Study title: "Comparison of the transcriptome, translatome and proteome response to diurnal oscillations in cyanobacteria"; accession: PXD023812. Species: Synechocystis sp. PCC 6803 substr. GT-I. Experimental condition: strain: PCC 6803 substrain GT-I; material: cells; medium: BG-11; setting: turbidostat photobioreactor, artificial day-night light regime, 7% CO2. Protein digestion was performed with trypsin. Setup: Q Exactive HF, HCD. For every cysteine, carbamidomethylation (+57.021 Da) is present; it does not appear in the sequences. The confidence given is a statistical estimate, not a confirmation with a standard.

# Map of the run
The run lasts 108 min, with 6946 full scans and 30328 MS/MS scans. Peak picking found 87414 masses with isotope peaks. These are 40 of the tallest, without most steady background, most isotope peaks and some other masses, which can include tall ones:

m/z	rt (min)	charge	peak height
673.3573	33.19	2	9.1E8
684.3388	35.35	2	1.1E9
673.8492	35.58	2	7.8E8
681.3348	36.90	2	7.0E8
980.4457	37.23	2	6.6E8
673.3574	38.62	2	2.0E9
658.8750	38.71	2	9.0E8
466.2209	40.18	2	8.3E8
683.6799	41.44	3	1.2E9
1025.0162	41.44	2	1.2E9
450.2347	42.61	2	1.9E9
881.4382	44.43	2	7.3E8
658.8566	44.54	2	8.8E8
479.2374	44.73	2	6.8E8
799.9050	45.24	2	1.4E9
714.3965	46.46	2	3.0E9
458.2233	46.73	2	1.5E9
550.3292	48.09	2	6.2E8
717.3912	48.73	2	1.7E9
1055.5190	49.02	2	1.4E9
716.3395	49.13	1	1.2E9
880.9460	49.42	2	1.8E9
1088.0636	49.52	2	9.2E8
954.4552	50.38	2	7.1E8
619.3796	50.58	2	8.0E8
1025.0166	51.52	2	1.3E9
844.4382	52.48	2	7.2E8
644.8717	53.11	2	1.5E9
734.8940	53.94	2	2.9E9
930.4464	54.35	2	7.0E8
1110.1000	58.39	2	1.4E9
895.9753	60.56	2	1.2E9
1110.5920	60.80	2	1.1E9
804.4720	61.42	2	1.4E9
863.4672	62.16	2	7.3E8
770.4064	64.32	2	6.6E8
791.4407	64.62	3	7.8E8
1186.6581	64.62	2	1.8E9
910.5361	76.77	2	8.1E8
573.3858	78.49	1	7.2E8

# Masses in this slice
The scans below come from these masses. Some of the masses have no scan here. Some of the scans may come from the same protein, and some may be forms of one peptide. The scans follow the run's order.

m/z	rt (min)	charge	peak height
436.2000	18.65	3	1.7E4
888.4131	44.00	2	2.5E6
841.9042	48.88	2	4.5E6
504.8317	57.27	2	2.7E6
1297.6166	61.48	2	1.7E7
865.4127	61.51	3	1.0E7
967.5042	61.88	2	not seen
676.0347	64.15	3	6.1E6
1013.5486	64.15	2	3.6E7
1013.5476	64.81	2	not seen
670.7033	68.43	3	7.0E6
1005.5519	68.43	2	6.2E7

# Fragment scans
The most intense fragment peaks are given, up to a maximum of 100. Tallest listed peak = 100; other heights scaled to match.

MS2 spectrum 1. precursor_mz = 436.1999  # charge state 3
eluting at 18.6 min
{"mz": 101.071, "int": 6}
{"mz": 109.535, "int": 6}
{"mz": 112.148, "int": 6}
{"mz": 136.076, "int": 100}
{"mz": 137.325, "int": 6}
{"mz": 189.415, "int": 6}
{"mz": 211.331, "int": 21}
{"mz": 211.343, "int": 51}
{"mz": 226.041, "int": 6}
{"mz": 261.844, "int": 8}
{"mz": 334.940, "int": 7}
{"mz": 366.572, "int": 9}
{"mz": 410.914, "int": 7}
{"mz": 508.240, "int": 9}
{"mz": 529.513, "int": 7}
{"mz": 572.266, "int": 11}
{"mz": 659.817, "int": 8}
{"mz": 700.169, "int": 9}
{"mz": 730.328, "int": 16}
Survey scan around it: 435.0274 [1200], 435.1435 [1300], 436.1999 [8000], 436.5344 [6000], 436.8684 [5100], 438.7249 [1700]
Labelled peaks: 730.328 is y_7, 508.240 is y_10^2, 572.266 is y_12^2, 136.076 is Imm-Y
Suggested sequence: YGADAVAHGCTGK (confidence 90%)
Source protein: Argininosuccinate synthase (argG, P77973)

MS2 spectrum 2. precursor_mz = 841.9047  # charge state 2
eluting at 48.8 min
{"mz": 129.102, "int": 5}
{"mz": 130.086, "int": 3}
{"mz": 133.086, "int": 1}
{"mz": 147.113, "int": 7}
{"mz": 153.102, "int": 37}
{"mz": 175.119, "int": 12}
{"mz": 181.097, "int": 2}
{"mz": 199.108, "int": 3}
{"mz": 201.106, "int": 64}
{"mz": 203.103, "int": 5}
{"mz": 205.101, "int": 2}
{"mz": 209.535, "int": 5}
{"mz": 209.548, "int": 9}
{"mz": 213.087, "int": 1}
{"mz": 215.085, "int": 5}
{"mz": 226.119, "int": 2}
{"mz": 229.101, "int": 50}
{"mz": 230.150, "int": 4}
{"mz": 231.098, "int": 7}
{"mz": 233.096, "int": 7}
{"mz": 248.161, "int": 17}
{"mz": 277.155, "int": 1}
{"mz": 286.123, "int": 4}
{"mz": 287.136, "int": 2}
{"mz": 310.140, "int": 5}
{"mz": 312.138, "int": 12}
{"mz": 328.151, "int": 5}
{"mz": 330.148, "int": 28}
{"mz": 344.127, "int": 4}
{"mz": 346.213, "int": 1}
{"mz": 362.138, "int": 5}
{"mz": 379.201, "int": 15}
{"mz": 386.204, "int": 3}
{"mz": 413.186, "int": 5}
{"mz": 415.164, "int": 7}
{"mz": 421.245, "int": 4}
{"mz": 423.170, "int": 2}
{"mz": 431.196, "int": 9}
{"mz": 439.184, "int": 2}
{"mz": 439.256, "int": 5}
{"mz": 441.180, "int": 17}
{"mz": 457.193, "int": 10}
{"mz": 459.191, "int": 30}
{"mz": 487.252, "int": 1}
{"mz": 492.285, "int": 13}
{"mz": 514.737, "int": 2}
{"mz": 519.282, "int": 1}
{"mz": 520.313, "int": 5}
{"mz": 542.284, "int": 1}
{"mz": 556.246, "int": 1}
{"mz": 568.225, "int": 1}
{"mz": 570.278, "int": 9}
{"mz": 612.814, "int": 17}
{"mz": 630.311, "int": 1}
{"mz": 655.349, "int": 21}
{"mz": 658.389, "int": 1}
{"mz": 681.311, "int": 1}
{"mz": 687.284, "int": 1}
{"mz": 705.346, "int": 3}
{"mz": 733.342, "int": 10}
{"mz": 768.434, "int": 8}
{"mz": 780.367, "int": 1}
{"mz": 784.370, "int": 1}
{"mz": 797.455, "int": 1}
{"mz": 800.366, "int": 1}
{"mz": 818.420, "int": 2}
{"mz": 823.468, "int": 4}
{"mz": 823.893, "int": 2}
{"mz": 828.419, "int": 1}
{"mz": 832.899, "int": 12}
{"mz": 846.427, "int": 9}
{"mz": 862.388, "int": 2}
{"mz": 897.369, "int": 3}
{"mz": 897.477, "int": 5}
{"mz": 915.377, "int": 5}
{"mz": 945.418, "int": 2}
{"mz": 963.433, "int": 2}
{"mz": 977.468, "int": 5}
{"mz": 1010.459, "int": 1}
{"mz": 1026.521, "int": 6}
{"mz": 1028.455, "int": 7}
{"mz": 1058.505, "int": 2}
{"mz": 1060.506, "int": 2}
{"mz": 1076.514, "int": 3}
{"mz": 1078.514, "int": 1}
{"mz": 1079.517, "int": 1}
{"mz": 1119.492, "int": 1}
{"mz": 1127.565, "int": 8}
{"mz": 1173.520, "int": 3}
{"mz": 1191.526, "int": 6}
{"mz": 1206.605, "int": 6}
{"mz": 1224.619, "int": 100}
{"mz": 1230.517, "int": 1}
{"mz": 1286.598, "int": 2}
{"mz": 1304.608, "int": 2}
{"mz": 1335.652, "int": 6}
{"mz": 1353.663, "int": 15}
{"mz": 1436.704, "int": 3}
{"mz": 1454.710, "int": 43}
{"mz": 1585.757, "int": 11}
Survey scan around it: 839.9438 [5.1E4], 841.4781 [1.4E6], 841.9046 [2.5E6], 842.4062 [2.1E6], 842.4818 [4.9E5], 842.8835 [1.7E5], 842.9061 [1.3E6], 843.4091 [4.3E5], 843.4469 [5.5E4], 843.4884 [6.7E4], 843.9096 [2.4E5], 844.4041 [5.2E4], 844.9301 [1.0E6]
Labelled peaks: 147.113 is y_1, 248.161 is y_2, 379.201 is y_3, 492.285 is y_4, 655.349 is y_5, 768.434 is y_6, 897.477 is y_7, 1026.521 is y_8, 1127.565 is y_9, 1224.619 is y_10, 612.814 is y_10^2, 1353.663 is y_11, 1454.710 is y_12, 1585.757 is y_13, 229.101 is b_2, 330.148 is b_3, 459.191 is b_4, 556.246 is b_5, 915.377 is b_8, 1028.455 is b_9, 1191.526 is b_10, 1304.608 is b_11, 129.102 is y_1-H2O, 130.086 is y_1-NH3, 230.150 is y_2-H2O, 1206.605 is y_10-H2O, 1335.652 is y_11-H2O, 1436.704 is y_12-H2O, 784.370 is y_13-H2O^2, 312.138 is b_3-H2O, 441.180 is b_4-H2O, 897.369 is b_8-H2O, 1010.459 is b_9-H2O, 1173.520 is b_10-H2O, 1286.598 is b_11-H2O, 201.106 is a_2, 431.196 is a_4, 832.899 is prec-H2O^2, 181.097 is internal PT-H2O, 199.108 is internal PT, 203.103 is internal TE-CO, 205.101 is internal MT-CO, 213.087 is internal TE-H2O, 215.085 is internal MT-H2O, 231.098 is internal TE, 233.096 is internal MT, 277.155 is internal IY, 310.140 is internal TEP-H2O, 328.151 is internal TEP, 344.127 is internal MTE-H2O, 362.138 is internal MTE, 457.193 is internal EPTE, 519.282 is internal EIYL, 570.278 is internal PTEEI, 733.342 is internal PTEEIY
Suggested sequence: PMTEPTEEIYLMTK (confidence 99%)
Source protein: Argininosuccinate synthase (argG, P77973)

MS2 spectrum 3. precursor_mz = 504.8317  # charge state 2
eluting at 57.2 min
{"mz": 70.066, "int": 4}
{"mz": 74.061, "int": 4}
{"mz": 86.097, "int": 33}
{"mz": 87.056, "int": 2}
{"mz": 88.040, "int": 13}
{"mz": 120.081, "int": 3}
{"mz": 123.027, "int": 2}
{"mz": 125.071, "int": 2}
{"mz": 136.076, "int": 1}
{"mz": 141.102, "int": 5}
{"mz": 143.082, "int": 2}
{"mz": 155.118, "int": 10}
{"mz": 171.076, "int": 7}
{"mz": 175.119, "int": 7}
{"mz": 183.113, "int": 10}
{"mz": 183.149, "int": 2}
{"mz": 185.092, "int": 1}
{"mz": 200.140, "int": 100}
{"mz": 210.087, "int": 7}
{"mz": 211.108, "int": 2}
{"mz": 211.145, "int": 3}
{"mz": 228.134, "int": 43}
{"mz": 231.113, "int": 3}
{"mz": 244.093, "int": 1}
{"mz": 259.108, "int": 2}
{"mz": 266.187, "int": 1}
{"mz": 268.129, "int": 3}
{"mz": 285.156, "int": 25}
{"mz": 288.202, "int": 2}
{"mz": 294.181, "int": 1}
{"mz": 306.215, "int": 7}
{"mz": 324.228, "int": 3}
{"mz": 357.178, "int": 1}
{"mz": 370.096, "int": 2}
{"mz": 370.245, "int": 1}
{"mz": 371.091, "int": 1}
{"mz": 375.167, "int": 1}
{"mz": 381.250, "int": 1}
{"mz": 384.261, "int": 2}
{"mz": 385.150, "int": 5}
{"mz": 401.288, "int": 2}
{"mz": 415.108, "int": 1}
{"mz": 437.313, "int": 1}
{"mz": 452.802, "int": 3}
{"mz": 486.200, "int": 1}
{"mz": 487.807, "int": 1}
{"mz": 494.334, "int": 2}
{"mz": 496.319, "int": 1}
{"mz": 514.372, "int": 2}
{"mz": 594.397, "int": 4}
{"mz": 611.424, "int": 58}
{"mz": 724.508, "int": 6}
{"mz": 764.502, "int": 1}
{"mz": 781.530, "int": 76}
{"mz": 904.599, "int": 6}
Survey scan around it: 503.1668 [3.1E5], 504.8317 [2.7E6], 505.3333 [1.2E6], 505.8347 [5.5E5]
Labelled peaks: 175.119 is y_1, 288.202 is y_2, 401.288 is y_3, 514.372 is y_4, 611.424 is y_5, 306.215 is y_5^2, 724.508 is y_6, 781.530 is y_7, 228.134 is b_2, 285.156 is b_3, 384.261 is y_3-NH3, 594.397 is y_5-NH3, 764.502 is y_7-NH3, 211.108 is b_2-NH3, 268.129 is b_3-NH3, 87.056 is a_1, 200.140 is a_2, 496.319 is prec-NH3^2, 183.149 is internal LP-CO, 211.145 is internal LP, 324.228 is internal LPL, 381.250 is internal IGLP, 437.313 is internal LPLL, 70.066 is Imm-P, 86.097 is Imm-L/I
Suggested sequence: NIGLPLLLR (confidence 99%)
Source protein: Biosynthetic arginine decarboxylase 1 (speA1, P74576)

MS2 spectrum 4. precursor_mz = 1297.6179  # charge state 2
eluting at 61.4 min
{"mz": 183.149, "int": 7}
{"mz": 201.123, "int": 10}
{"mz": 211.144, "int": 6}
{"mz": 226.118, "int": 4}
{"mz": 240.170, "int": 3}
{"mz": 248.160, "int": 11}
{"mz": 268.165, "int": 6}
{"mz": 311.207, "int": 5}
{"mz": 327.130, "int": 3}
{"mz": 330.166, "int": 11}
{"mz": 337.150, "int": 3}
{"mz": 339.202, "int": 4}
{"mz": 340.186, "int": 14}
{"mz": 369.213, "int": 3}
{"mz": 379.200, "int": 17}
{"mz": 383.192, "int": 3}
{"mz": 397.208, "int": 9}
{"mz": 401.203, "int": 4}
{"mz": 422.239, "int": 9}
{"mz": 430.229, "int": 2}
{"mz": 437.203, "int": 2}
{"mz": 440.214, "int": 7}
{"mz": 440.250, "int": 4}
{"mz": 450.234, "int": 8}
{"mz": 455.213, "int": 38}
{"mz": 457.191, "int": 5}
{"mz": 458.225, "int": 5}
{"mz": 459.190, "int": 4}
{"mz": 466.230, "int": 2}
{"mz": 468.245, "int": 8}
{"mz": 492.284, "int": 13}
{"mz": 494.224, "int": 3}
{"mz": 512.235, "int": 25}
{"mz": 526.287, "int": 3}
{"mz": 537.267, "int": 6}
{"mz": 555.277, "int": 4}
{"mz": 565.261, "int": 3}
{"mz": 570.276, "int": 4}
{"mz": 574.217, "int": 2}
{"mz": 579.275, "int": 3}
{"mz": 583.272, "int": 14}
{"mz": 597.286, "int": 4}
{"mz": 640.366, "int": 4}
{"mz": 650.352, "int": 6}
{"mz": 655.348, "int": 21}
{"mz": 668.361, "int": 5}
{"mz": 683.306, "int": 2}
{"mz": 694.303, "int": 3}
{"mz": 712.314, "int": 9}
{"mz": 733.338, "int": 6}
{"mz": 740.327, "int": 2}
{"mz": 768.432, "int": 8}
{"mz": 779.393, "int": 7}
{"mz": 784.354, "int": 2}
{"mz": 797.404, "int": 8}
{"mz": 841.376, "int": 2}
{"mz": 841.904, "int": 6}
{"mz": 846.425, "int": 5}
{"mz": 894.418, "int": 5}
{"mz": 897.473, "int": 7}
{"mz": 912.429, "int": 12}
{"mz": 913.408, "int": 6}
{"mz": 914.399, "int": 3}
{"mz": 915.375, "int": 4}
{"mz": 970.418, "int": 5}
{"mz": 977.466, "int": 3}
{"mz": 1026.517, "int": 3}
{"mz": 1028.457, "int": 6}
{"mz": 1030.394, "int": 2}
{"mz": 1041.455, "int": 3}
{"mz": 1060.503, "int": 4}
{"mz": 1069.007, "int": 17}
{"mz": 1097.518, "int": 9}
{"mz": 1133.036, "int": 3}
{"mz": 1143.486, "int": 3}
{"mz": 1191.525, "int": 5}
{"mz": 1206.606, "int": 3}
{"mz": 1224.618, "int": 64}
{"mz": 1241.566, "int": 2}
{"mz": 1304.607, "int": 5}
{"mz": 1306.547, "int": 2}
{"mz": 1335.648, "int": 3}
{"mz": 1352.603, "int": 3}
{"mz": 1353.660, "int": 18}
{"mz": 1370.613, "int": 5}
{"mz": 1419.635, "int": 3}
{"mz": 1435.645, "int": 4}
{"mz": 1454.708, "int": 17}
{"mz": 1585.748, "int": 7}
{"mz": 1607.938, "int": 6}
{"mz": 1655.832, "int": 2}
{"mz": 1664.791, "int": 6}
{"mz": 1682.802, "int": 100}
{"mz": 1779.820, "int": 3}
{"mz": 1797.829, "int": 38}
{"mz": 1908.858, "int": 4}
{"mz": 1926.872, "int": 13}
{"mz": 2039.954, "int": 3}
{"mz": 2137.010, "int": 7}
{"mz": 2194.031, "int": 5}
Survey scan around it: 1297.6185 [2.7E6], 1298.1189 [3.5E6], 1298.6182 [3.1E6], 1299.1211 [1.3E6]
Against scan 2, the neutral mass is about 911.43 Da heavier. Recurring here: scan 2's y_5, y_6, y_7, y_8, y_10, y_11, y_12 and y_13. Shifted by that mass: that scan's b_3 to 1241.566 (b_12 here), b_4 to 1370.613 (b_13 here).
Labelled peaks: 248.160 is y_2, 379.200 is y_3, 492.284 is y_4, 655.348 is y_5, 768.432 is y_6, 897.473 is y_7, 1026.517 is y_8, 1224.618 is y_10, 1353.660 is y_11, 1454.708 is y_12, 1585.748 is y_13, 1682.802 is y_14, 841.904 is y_14^2, 1797.829 is y_15, 1926.872 is y_16, 2039.954 is y_17, 2137.010 is y_18, 1069.007 is y_18^2, 2194.031 is y_19, 1097.518 is y_19^2, 1133.036 is y_20^2, 201.123 is b_2, 330.166 is b_3, 401.203 is b_4, 458.225 is b_5, 555.277 is b_6, 668.361 is b_7, 797.404 is b_8, 912.429 is b_9, 1241.566 is b_12, 1370.613 is b_13, 1206.606 is y_10-H2O, 1335.648 is y_11-H2O, 1664.791 is y_14-H2O, 1779.820 is y_15-H2O, 1908.858 is y_16-H2O, 1060.503 is y_18-NH3^2, 383.192 is b_4-H2O, 440.214 is b_5-H2O, 537.267 is b_6-H2O, 650.352 is b_7-H2O, 779.393 is b_8-H2O, 894.418 is b_9-H2O, 1352.603 is b_13-H2O, 430.229 is a_5, 640.366 is a_7, 183.149 is internal PL-CO, 211.144 is internal PL, 226.118 is internal AGP, 268.165 is internal GPL, 339.202 is internal AGPL, 340.186 is internal PLE, 397.208 is internal GPLE, 455.213 is internal PLED, 457.191 is internal EPTE, 459.190 is internal PMTE, 570.276 is internal PTEEI, 683.306 is internal PLEDPM, 733.338 is internal PTEEIY
Suggested sequence: SIEAGPLEDPMTEPTEEIYLMTK (confidence 99%)
Source protein: Argininosuccinate synthase (argG, P77973)

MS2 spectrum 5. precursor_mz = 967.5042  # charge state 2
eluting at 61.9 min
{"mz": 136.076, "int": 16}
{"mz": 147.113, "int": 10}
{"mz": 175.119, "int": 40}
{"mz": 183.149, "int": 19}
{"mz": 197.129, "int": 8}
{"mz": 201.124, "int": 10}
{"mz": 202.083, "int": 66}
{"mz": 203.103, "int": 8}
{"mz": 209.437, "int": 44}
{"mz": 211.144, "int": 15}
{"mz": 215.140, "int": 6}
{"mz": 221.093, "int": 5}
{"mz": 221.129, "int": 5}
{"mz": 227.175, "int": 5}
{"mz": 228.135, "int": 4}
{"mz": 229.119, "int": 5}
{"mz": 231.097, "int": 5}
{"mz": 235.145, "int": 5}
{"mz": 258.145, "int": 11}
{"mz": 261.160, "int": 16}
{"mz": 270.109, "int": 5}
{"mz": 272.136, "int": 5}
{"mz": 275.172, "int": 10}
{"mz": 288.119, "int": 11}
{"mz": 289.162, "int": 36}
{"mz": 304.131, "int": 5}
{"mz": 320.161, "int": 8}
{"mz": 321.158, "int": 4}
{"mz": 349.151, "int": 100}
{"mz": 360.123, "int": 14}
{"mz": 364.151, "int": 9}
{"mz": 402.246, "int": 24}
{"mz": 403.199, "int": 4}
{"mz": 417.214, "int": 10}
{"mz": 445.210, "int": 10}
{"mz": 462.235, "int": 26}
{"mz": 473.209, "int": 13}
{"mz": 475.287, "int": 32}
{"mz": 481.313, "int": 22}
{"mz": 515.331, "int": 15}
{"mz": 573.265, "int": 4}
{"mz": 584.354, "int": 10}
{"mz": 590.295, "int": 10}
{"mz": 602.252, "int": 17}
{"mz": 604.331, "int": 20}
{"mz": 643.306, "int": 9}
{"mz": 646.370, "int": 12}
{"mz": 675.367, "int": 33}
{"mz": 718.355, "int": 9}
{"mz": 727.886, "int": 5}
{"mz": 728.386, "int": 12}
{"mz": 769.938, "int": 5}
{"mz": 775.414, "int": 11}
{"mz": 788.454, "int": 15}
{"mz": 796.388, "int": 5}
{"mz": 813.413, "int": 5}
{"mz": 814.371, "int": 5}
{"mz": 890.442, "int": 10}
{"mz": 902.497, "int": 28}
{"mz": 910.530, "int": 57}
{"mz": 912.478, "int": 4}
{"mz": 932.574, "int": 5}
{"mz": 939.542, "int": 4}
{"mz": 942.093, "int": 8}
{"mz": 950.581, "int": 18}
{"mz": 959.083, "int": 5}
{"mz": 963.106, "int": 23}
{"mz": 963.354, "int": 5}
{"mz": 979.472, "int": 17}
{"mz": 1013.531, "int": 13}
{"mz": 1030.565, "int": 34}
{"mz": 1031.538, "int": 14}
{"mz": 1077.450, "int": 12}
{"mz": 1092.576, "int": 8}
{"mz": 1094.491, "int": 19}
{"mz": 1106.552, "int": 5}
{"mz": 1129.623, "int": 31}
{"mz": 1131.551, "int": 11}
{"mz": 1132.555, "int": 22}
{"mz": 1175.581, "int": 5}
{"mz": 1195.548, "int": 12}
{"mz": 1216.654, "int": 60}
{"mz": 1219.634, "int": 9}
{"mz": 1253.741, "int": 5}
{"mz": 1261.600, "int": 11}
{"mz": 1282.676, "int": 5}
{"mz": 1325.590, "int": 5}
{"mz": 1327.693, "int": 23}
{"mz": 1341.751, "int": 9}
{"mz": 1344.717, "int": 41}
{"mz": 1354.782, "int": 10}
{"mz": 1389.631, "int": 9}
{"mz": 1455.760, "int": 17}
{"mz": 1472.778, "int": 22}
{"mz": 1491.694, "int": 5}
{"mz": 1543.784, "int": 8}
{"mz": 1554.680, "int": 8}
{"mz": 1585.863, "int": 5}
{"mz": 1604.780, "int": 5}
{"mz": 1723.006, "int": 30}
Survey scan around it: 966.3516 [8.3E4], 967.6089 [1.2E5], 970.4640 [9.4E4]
Labelled peaks: 147.113 is y_1, 275.172 is y_2, 475.287 is y_4, 604.331 is y_5, 675.367 is y_6, 788.454 is y_7, 902.497 is y_8, 1030.565 is y_9, 1129.623 is y_10, 1216.654 is y_11, 1344.717 is y_12, 1472.778 is y_13, 1585.863 is y_14, 202.083 is b_2, 349.151 is b_3, 462.235 is b_4, 590.295 is b_5, 718.355 is b_6, 258.145 is y_2-NH3, 1013.531 is y_9-NH3, 1327.693 is y_12-NH3, 1455.760 is y_13-NH3, 727.886 is y_13-H2O^2, 445.210 is b_4-NH3, 573.265 is b_5-NH3, 321.158 is a_3, 201.124 is internal SL, 228.135 is internal VQ, 261.160 is internal FL, 270.109 is internal AES-H2O, 288.119 is internal AES
Suggested sequence: SNFLQQSVQNLAESLQK (confidence 99%)
Source protein: Cryptochrome DASH (cry, P77967)

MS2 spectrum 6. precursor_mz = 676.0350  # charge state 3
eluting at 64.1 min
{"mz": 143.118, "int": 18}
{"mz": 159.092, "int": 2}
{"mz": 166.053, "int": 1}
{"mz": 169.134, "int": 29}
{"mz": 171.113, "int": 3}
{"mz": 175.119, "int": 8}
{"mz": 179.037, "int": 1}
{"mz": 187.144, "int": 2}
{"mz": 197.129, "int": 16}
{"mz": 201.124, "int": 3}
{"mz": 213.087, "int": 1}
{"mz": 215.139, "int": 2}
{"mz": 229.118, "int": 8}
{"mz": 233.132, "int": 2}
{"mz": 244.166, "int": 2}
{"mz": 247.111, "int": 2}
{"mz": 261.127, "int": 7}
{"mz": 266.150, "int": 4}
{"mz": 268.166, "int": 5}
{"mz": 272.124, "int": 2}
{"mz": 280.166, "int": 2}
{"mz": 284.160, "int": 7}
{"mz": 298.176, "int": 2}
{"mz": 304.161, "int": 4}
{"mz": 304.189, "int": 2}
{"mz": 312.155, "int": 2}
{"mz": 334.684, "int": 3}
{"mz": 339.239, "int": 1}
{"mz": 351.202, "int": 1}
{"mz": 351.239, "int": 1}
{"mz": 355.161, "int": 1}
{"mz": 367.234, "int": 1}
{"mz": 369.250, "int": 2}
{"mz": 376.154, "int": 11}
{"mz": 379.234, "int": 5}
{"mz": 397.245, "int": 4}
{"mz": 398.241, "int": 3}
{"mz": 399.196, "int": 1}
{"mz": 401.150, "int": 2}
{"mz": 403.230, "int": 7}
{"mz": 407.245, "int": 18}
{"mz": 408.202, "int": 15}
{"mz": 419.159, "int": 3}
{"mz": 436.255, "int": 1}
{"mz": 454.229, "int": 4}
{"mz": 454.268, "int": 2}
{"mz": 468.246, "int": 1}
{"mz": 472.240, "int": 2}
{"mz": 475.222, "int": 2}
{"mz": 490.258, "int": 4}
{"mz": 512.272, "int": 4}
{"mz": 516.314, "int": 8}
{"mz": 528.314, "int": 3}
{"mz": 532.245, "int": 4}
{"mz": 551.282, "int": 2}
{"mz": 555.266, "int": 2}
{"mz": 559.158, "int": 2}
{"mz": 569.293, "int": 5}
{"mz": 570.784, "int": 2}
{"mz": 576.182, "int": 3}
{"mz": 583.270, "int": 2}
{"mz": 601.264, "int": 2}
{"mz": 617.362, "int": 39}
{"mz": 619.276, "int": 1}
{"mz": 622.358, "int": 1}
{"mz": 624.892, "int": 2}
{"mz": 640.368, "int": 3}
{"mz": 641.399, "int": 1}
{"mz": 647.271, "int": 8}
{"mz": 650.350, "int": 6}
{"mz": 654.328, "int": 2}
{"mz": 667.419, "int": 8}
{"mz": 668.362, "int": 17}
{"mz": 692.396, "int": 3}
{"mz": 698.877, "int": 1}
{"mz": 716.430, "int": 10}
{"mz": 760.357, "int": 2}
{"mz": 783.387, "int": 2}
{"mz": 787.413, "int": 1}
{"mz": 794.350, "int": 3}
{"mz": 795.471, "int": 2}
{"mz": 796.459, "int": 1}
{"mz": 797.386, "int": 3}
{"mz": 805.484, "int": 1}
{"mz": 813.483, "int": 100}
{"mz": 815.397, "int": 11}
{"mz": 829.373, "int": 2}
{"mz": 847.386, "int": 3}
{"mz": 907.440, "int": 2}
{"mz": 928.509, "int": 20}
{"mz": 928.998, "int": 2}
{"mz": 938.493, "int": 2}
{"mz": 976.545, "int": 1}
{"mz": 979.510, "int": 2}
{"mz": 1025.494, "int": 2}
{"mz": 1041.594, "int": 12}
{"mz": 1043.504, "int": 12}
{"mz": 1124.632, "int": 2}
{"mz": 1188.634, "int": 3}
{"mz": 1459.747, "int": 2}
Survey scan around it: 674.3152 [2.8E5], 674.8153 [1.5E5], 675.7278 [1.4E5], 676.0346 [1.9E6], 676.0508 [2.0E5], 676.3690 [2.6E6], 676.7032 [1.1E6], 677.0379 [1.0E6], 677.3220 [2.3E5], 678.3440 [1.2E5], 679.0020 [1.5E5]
Labelled peaks: 175.119 is y_1, 304.161 is y_2, 403.230 is y_3, 516.314 is y_4, 617.362 is y_5, 716.430 is y_6, 813.483 is y_7, 407.245 is y_7^2, 928.509 is y_8, 1041.594 is y_9, 1188.634 is y_10, 1459.747 is y_13, 171.113 is b_2, 268.166 is b_3, 367.234 is b_4, 454.268 is b_5, 795.471 is y_7-H2O, 796.459 is y_7-NH3, 398.241 is y_7-H2O^2, 1124.632 is y_10-CH4SO, 436.255 is b_5-H2O, 143.118 is a_2, 339.239 is a_4, 169.134 is internal PV-CO, 187.144 is internal TL-CO, 197.129 is internal PV, 201.124 is internal SL, 213.087 is internal DP, 215.139 is internal TL, 229.118 is internal LN[Deamidated], 233.132 is internal M[Oxidation]L-CO, 247.111 is internal VM[Oxidation], 261.127 is internal M[Oxidation]L, 266.150 is internal PVS-H2O, 272.124 is internal N[Deamidated]GV, 280.166 is internal PVT-H2O, 284.160 is internal PVS, 298.176 is internal PVT, 312.155 is internal DPV, 376.154 is internal M[Oxidation]LD, 397.245 is internal IPVS, 419.159 is internal N[Deamidated]GVM[Oxidation], 475.222 is internal VM[Oxidation]LD, 512.272 is internal PVSLN[Deamidated], 569.293 is internal PVSLN[Deamidated]G
Suggested sequence: GIPVSLN[Deamidated]GVM[Oxidation]LDPVTLVER (confidence 90%)
Source protein: Argininosuccinate synthase (argG, P77973)

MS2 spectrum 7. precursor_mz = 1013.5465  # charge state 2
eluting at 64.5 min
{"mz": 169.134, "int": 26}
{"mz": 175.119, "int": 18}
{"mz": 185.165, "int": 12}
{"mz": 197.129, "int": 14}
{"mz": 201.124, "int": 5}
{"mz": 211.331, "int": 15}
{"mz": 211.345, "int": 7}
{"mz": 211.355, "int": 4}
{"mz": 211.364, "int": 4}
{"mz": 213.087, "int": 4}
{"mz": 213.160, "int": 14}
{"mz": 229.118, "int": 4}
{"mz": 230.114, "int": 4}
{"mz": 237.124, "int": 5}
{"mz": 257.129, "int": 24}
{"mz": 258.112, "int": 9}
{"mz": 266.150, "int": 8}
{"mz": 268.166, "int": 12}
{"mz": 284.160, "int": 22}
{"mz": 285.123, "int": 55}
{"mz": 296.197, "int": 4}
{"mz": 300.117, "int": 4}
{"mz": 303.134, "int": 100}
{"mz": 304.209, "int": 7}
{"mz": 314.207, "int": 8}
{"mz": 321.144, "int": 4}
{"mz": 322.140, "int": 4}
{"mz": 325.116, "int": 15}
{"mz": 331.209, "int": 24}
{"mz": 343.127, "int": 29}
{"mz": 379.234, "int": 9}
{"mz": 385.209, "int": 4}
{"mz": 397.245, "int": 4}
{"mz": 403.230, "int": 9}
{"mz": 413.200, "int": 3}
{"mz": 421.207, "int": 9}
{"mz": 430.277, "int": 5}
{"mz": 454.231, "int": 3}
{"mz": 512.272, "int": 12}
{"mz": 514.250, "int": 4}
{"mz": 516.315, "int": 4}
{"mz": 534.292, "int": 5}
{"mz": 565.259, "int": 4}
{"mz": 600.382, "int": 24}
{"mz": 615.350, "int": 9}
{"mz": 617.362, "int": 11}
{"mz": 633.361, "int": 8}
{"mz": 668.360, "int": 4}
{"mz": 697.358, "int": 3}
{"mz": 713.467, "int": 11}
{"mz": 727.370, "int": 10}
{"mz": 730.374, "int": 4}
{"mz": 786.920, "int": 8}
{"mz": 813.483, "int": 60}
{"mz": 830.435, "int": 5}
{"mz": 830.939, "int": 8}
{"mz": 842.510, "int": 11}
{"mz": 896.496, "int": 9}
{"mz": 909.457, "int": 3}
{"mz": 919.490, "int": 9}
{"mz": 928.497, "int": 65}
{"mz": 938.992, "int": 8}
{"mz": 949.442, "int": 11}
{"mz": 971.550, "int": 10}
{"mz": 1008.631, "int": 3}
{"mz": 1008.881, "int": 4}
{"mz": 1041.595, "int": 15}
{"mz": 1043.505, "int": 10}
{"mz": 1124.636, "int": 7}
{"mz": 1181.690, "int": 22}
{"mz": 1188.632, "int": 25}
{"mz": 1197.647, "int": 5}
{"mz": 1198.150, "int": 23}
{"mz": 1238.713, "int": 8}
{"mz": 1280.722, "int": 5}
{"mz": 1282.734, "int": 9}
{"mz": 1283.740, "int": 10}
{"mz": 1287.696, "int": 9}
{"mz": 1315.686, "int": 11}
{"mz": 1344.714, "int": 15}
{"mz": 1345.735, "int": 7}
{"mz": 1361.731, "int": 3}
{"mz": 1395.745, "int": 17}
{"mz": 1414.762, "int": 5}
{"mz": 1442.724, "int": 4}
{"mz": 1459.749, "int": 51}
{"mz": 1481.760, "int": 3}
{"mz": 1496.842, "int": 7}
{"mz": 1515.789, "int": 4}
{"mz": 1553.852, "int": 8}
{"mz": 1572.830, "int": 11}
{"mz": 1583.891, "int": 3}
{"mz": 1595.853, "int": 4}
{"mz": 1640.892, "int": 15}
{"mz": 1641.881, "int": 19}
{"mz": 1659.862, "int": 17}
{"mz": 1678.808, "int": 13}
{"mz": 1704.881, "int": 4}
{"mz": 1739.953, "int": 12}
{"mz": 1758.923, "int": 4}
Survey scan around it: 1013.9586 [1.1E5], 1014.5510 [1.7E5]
The same neutral mass as scan 6, in a different charge state and at about the same time. Recurring here: that scan's y_1, y_3, y_4, y_5, y_7, y_9, y_10 and y_13.
Labelled peaks: 175.119 is y_1, 403.230 is y_3, 516.315 is y_4, 617.362 is y_5, 813.483 is y_7, 1041.595 is y_9, 1188.632 is y_10, 1287.696 is y_11, 1344.714 is y_12, 1459.749 is y_13, 730.374 is y_13^2, 1572.830 is y_14, 786.920 is y_14^2, 1659.862 is y_15, 830.435 is y_15^2, 1758.923 is y_16, 268.166 is b_3, 1124.636 is y_10-CH4SO, 1280.722 is y_12-CH4SO, 1395.745 is y_13-CH4SO, 1442.724 is y_13-NH3, 919.490 is y_17-H2O^2, 1345.735 is b_14-CH4SO, 266.150 is internal PVS-H2O, 284.160 is internal PVS, 296.197 is internal VTL-H2O, 314.207 is internal VTL, 385.209 is internal LN[Deamidated]GV, 397.245 is internal IPVS, 512.272 is internal PVSLN[Deamidated], 830.939 is y_15^2 13C
Suggested sequence: GIPVSLN[Deamidated]GVM[Oxidation]LDPVTLVER (confidence 99%)
Source protein: Argininosuccinate synthase (argG, P77973)

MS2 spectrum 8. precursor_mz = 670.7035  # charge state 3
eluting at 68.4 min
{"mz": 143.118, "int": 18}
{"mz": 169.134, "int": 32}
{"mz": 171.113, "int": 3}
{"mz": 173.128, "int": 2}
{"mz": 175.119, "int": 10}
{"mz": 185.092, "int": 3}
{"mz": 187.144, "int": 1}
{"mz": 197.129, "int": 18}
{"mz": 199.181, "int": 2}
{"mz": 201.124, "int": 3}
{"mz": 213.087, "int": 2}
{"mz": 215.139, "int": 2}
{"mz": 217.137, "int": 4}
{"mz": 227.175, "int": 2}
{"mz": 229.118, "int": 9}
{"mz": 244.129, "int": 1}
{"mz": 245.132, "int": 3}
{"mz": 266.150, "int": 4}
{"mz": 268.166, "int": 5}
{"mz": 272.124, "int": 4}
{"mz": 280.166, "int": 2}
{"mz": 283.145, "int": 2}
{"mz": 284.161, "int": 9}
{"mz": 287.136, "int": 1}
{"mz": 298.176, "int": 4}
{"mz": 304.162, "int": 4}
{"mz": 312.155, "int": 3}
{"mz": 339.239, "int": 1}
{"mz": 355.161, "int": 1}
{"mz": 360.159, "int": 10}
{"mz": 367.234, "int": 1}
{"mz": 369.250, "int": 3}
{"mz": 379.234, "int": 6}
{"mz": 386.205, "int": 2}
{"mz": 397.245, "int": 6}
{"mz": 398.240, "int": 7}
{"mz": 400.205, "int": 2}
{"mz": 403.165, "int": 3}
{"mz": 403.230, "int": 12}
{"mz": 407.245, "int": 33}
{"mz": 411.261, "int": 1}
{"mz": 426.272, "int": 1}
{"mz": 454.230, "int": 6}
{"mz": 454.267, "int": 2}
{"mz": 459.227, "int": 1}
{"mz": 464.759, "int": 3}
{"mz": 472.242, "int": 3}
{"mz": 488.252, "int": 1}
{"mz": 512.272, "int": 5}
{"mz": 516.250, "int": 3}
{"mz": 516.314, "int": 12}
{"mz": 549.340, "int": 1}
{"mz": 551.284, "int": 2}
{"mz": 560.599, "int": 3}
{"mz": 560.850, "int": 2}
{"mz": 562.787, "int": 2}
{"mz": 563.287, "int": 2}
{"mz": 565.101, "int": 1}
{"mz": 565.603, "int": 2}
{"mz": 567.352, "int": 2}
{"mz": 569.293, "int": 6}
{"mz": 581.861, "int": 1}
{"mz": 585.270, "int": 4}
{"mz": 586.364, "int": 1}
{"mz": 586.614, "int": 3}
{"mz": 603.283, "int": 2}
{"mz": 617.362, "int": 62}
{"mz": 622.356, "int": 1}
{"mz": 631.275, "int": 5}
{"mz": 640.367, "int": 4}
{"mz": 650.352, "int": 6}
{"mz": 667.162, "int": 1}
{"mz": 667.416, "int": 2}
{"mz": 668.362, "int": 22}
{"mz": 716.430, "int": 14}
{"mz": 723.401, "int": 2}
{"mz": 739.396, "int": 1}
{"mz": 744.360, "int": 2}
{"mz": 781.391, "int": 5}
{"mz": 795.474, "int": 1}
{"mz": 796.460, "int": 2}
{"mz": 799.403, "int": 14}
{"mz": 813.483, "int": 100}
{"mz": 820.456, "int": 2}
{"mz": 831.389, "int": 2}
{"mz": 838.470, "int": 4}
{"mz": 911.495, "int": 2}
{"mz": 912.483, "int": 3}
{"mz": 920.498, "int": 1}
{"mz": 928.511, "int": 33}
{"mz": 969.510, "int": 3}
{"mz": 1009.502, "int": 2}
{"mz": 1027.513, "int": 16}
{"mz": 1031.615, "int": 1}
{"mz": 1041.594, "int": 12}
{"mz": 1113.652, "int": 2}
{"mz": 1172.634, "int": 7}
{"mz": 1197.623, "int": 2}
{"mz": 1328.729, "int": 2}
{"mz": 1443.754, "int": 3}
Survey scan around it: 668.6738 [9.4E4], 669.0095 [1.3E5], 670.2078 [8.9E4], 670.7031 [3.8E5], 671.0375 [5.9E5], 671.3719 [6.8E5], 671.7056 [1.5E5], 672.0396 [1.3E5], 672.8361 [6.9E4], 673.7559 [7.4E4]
Relative to scan 7, the neutral mass is about 15.99 Da lighter. Shared peaks include that scan's b_3, y_1, y_3, y_4, y_5, y_7 and y_9. Shifted by that mass: that scan's y_10 to 1172.634, y_12 to 1328.729, y_13 to 1443.754.
Labelled peaks: 175.119 is y_1, 304.162 is y_2, 403.230 is y_3, 516.314 is y_4, 617.362 is y_5, 716.430 is y_6, 813.483 is y_7, 407.245 is y_7^2, 928.511 is y_8, 464.759 is y_8^2, 1041.594 is y_9, 1172.634 is y_10, 1328.729 is y_12, 1443.754 is y_13, 920.498 is y_17^2, 171.113 is b_2, 268.166 is b_3, 367.234 is b_4, 454.267 is b_5, 567.352 is b_6, 739.396 is b_8, 838.470 is b_9, 969.510 is b_10, 1197.623 is b_12, 287.136 is y_2-NH3, 386.205 is y_3-NH3, 795.474 is y_7-H2O, 796.460 is y_7-NH3, 398.240 is y_7-H2O^2, 549.340 is b_6-H2O, 820.456 is b_9-H2O, 143.118 is a_2, 339.239 is a_4, 426.272 is a_5, 169.134 is internal PV-CO, 173.128 is internal SL-CO, 185.092 is internal DP-CO, 187.144 is internal TL-CO, 197.129 is internal PV, 201.124 is internal SL, 213.087 is internal DP, 215.139 is internal TL, 217.137 is internal ML-CO, 229.118 is internal LN[Deamidated], 245.132 is internal ML, 266.150 is internal PVS-H2O, 272.124 is internal N[Deamidated]GV, 280.166 is internal PVT-H2O, 284.161 is internal PVS, 298.176 is internal PVT, 312.155 is internal DPV, 360.159 is internal MLD, 397.245 is internal IPVS, 403.165 is internal N[Deamidated]GVM, 411.261 is internal PVTL, 459.227 is internal VMLD, 512.272 is internal PVSLN[Deamidated], 569.293 is internal PVSLN[Deamidated]G
Suggested sequence: GIPVSLN[Deamidated]GVMLDPVTLVER (confidence 99%)
Source protein: Argininosuccinate synthase (argG, P77973)

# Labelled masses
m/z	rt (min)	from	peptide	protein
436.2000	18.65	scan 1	YGADAVAHGCTGK	argG
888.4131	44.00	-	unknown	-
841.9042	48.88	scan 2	PMTEPTEEIYLMTK	argG
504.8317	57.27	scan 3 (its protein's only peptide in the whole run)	NIGLPLLLR	speA1 (rests on one peptide)
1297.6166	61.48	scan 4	SIEAGPLEDPMTEPTEEIYLMTK	argG
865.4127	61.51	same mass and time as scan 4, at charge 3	SIEAGPLEDPMTEPTEEIYLMTK	argG
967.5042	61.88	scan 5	SNFLQQSVQNLAESLQK	cry
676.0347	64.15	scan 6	GIPVSLN[Deamidated]GVM[Oxidation]LDPVTLVER	argG
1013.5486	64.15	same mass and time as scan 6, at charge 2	GIPVSLN[Deamidated]GVM[Oxidation]LDPVTLVER	argG
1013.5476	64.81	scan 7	GIPVSLN[Deamidated]GVM[Oxidation]LDPVTLVER	argG
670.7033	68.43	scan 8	GIPVSLN[Deamidated]GVMLDPVTLVER	argG
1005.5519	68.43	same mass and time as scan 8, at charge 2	GIPVSLN[Deamidated]GVMLDPVTLVER	argG

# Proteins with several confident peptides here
- Scans 1, 2, 4, 6, 7 and 8: 4 peptides of Argininosuccinate synthase (argG, P77973). These scans cover residues 111-123, 186-208 and 227-245 of its 400 residues.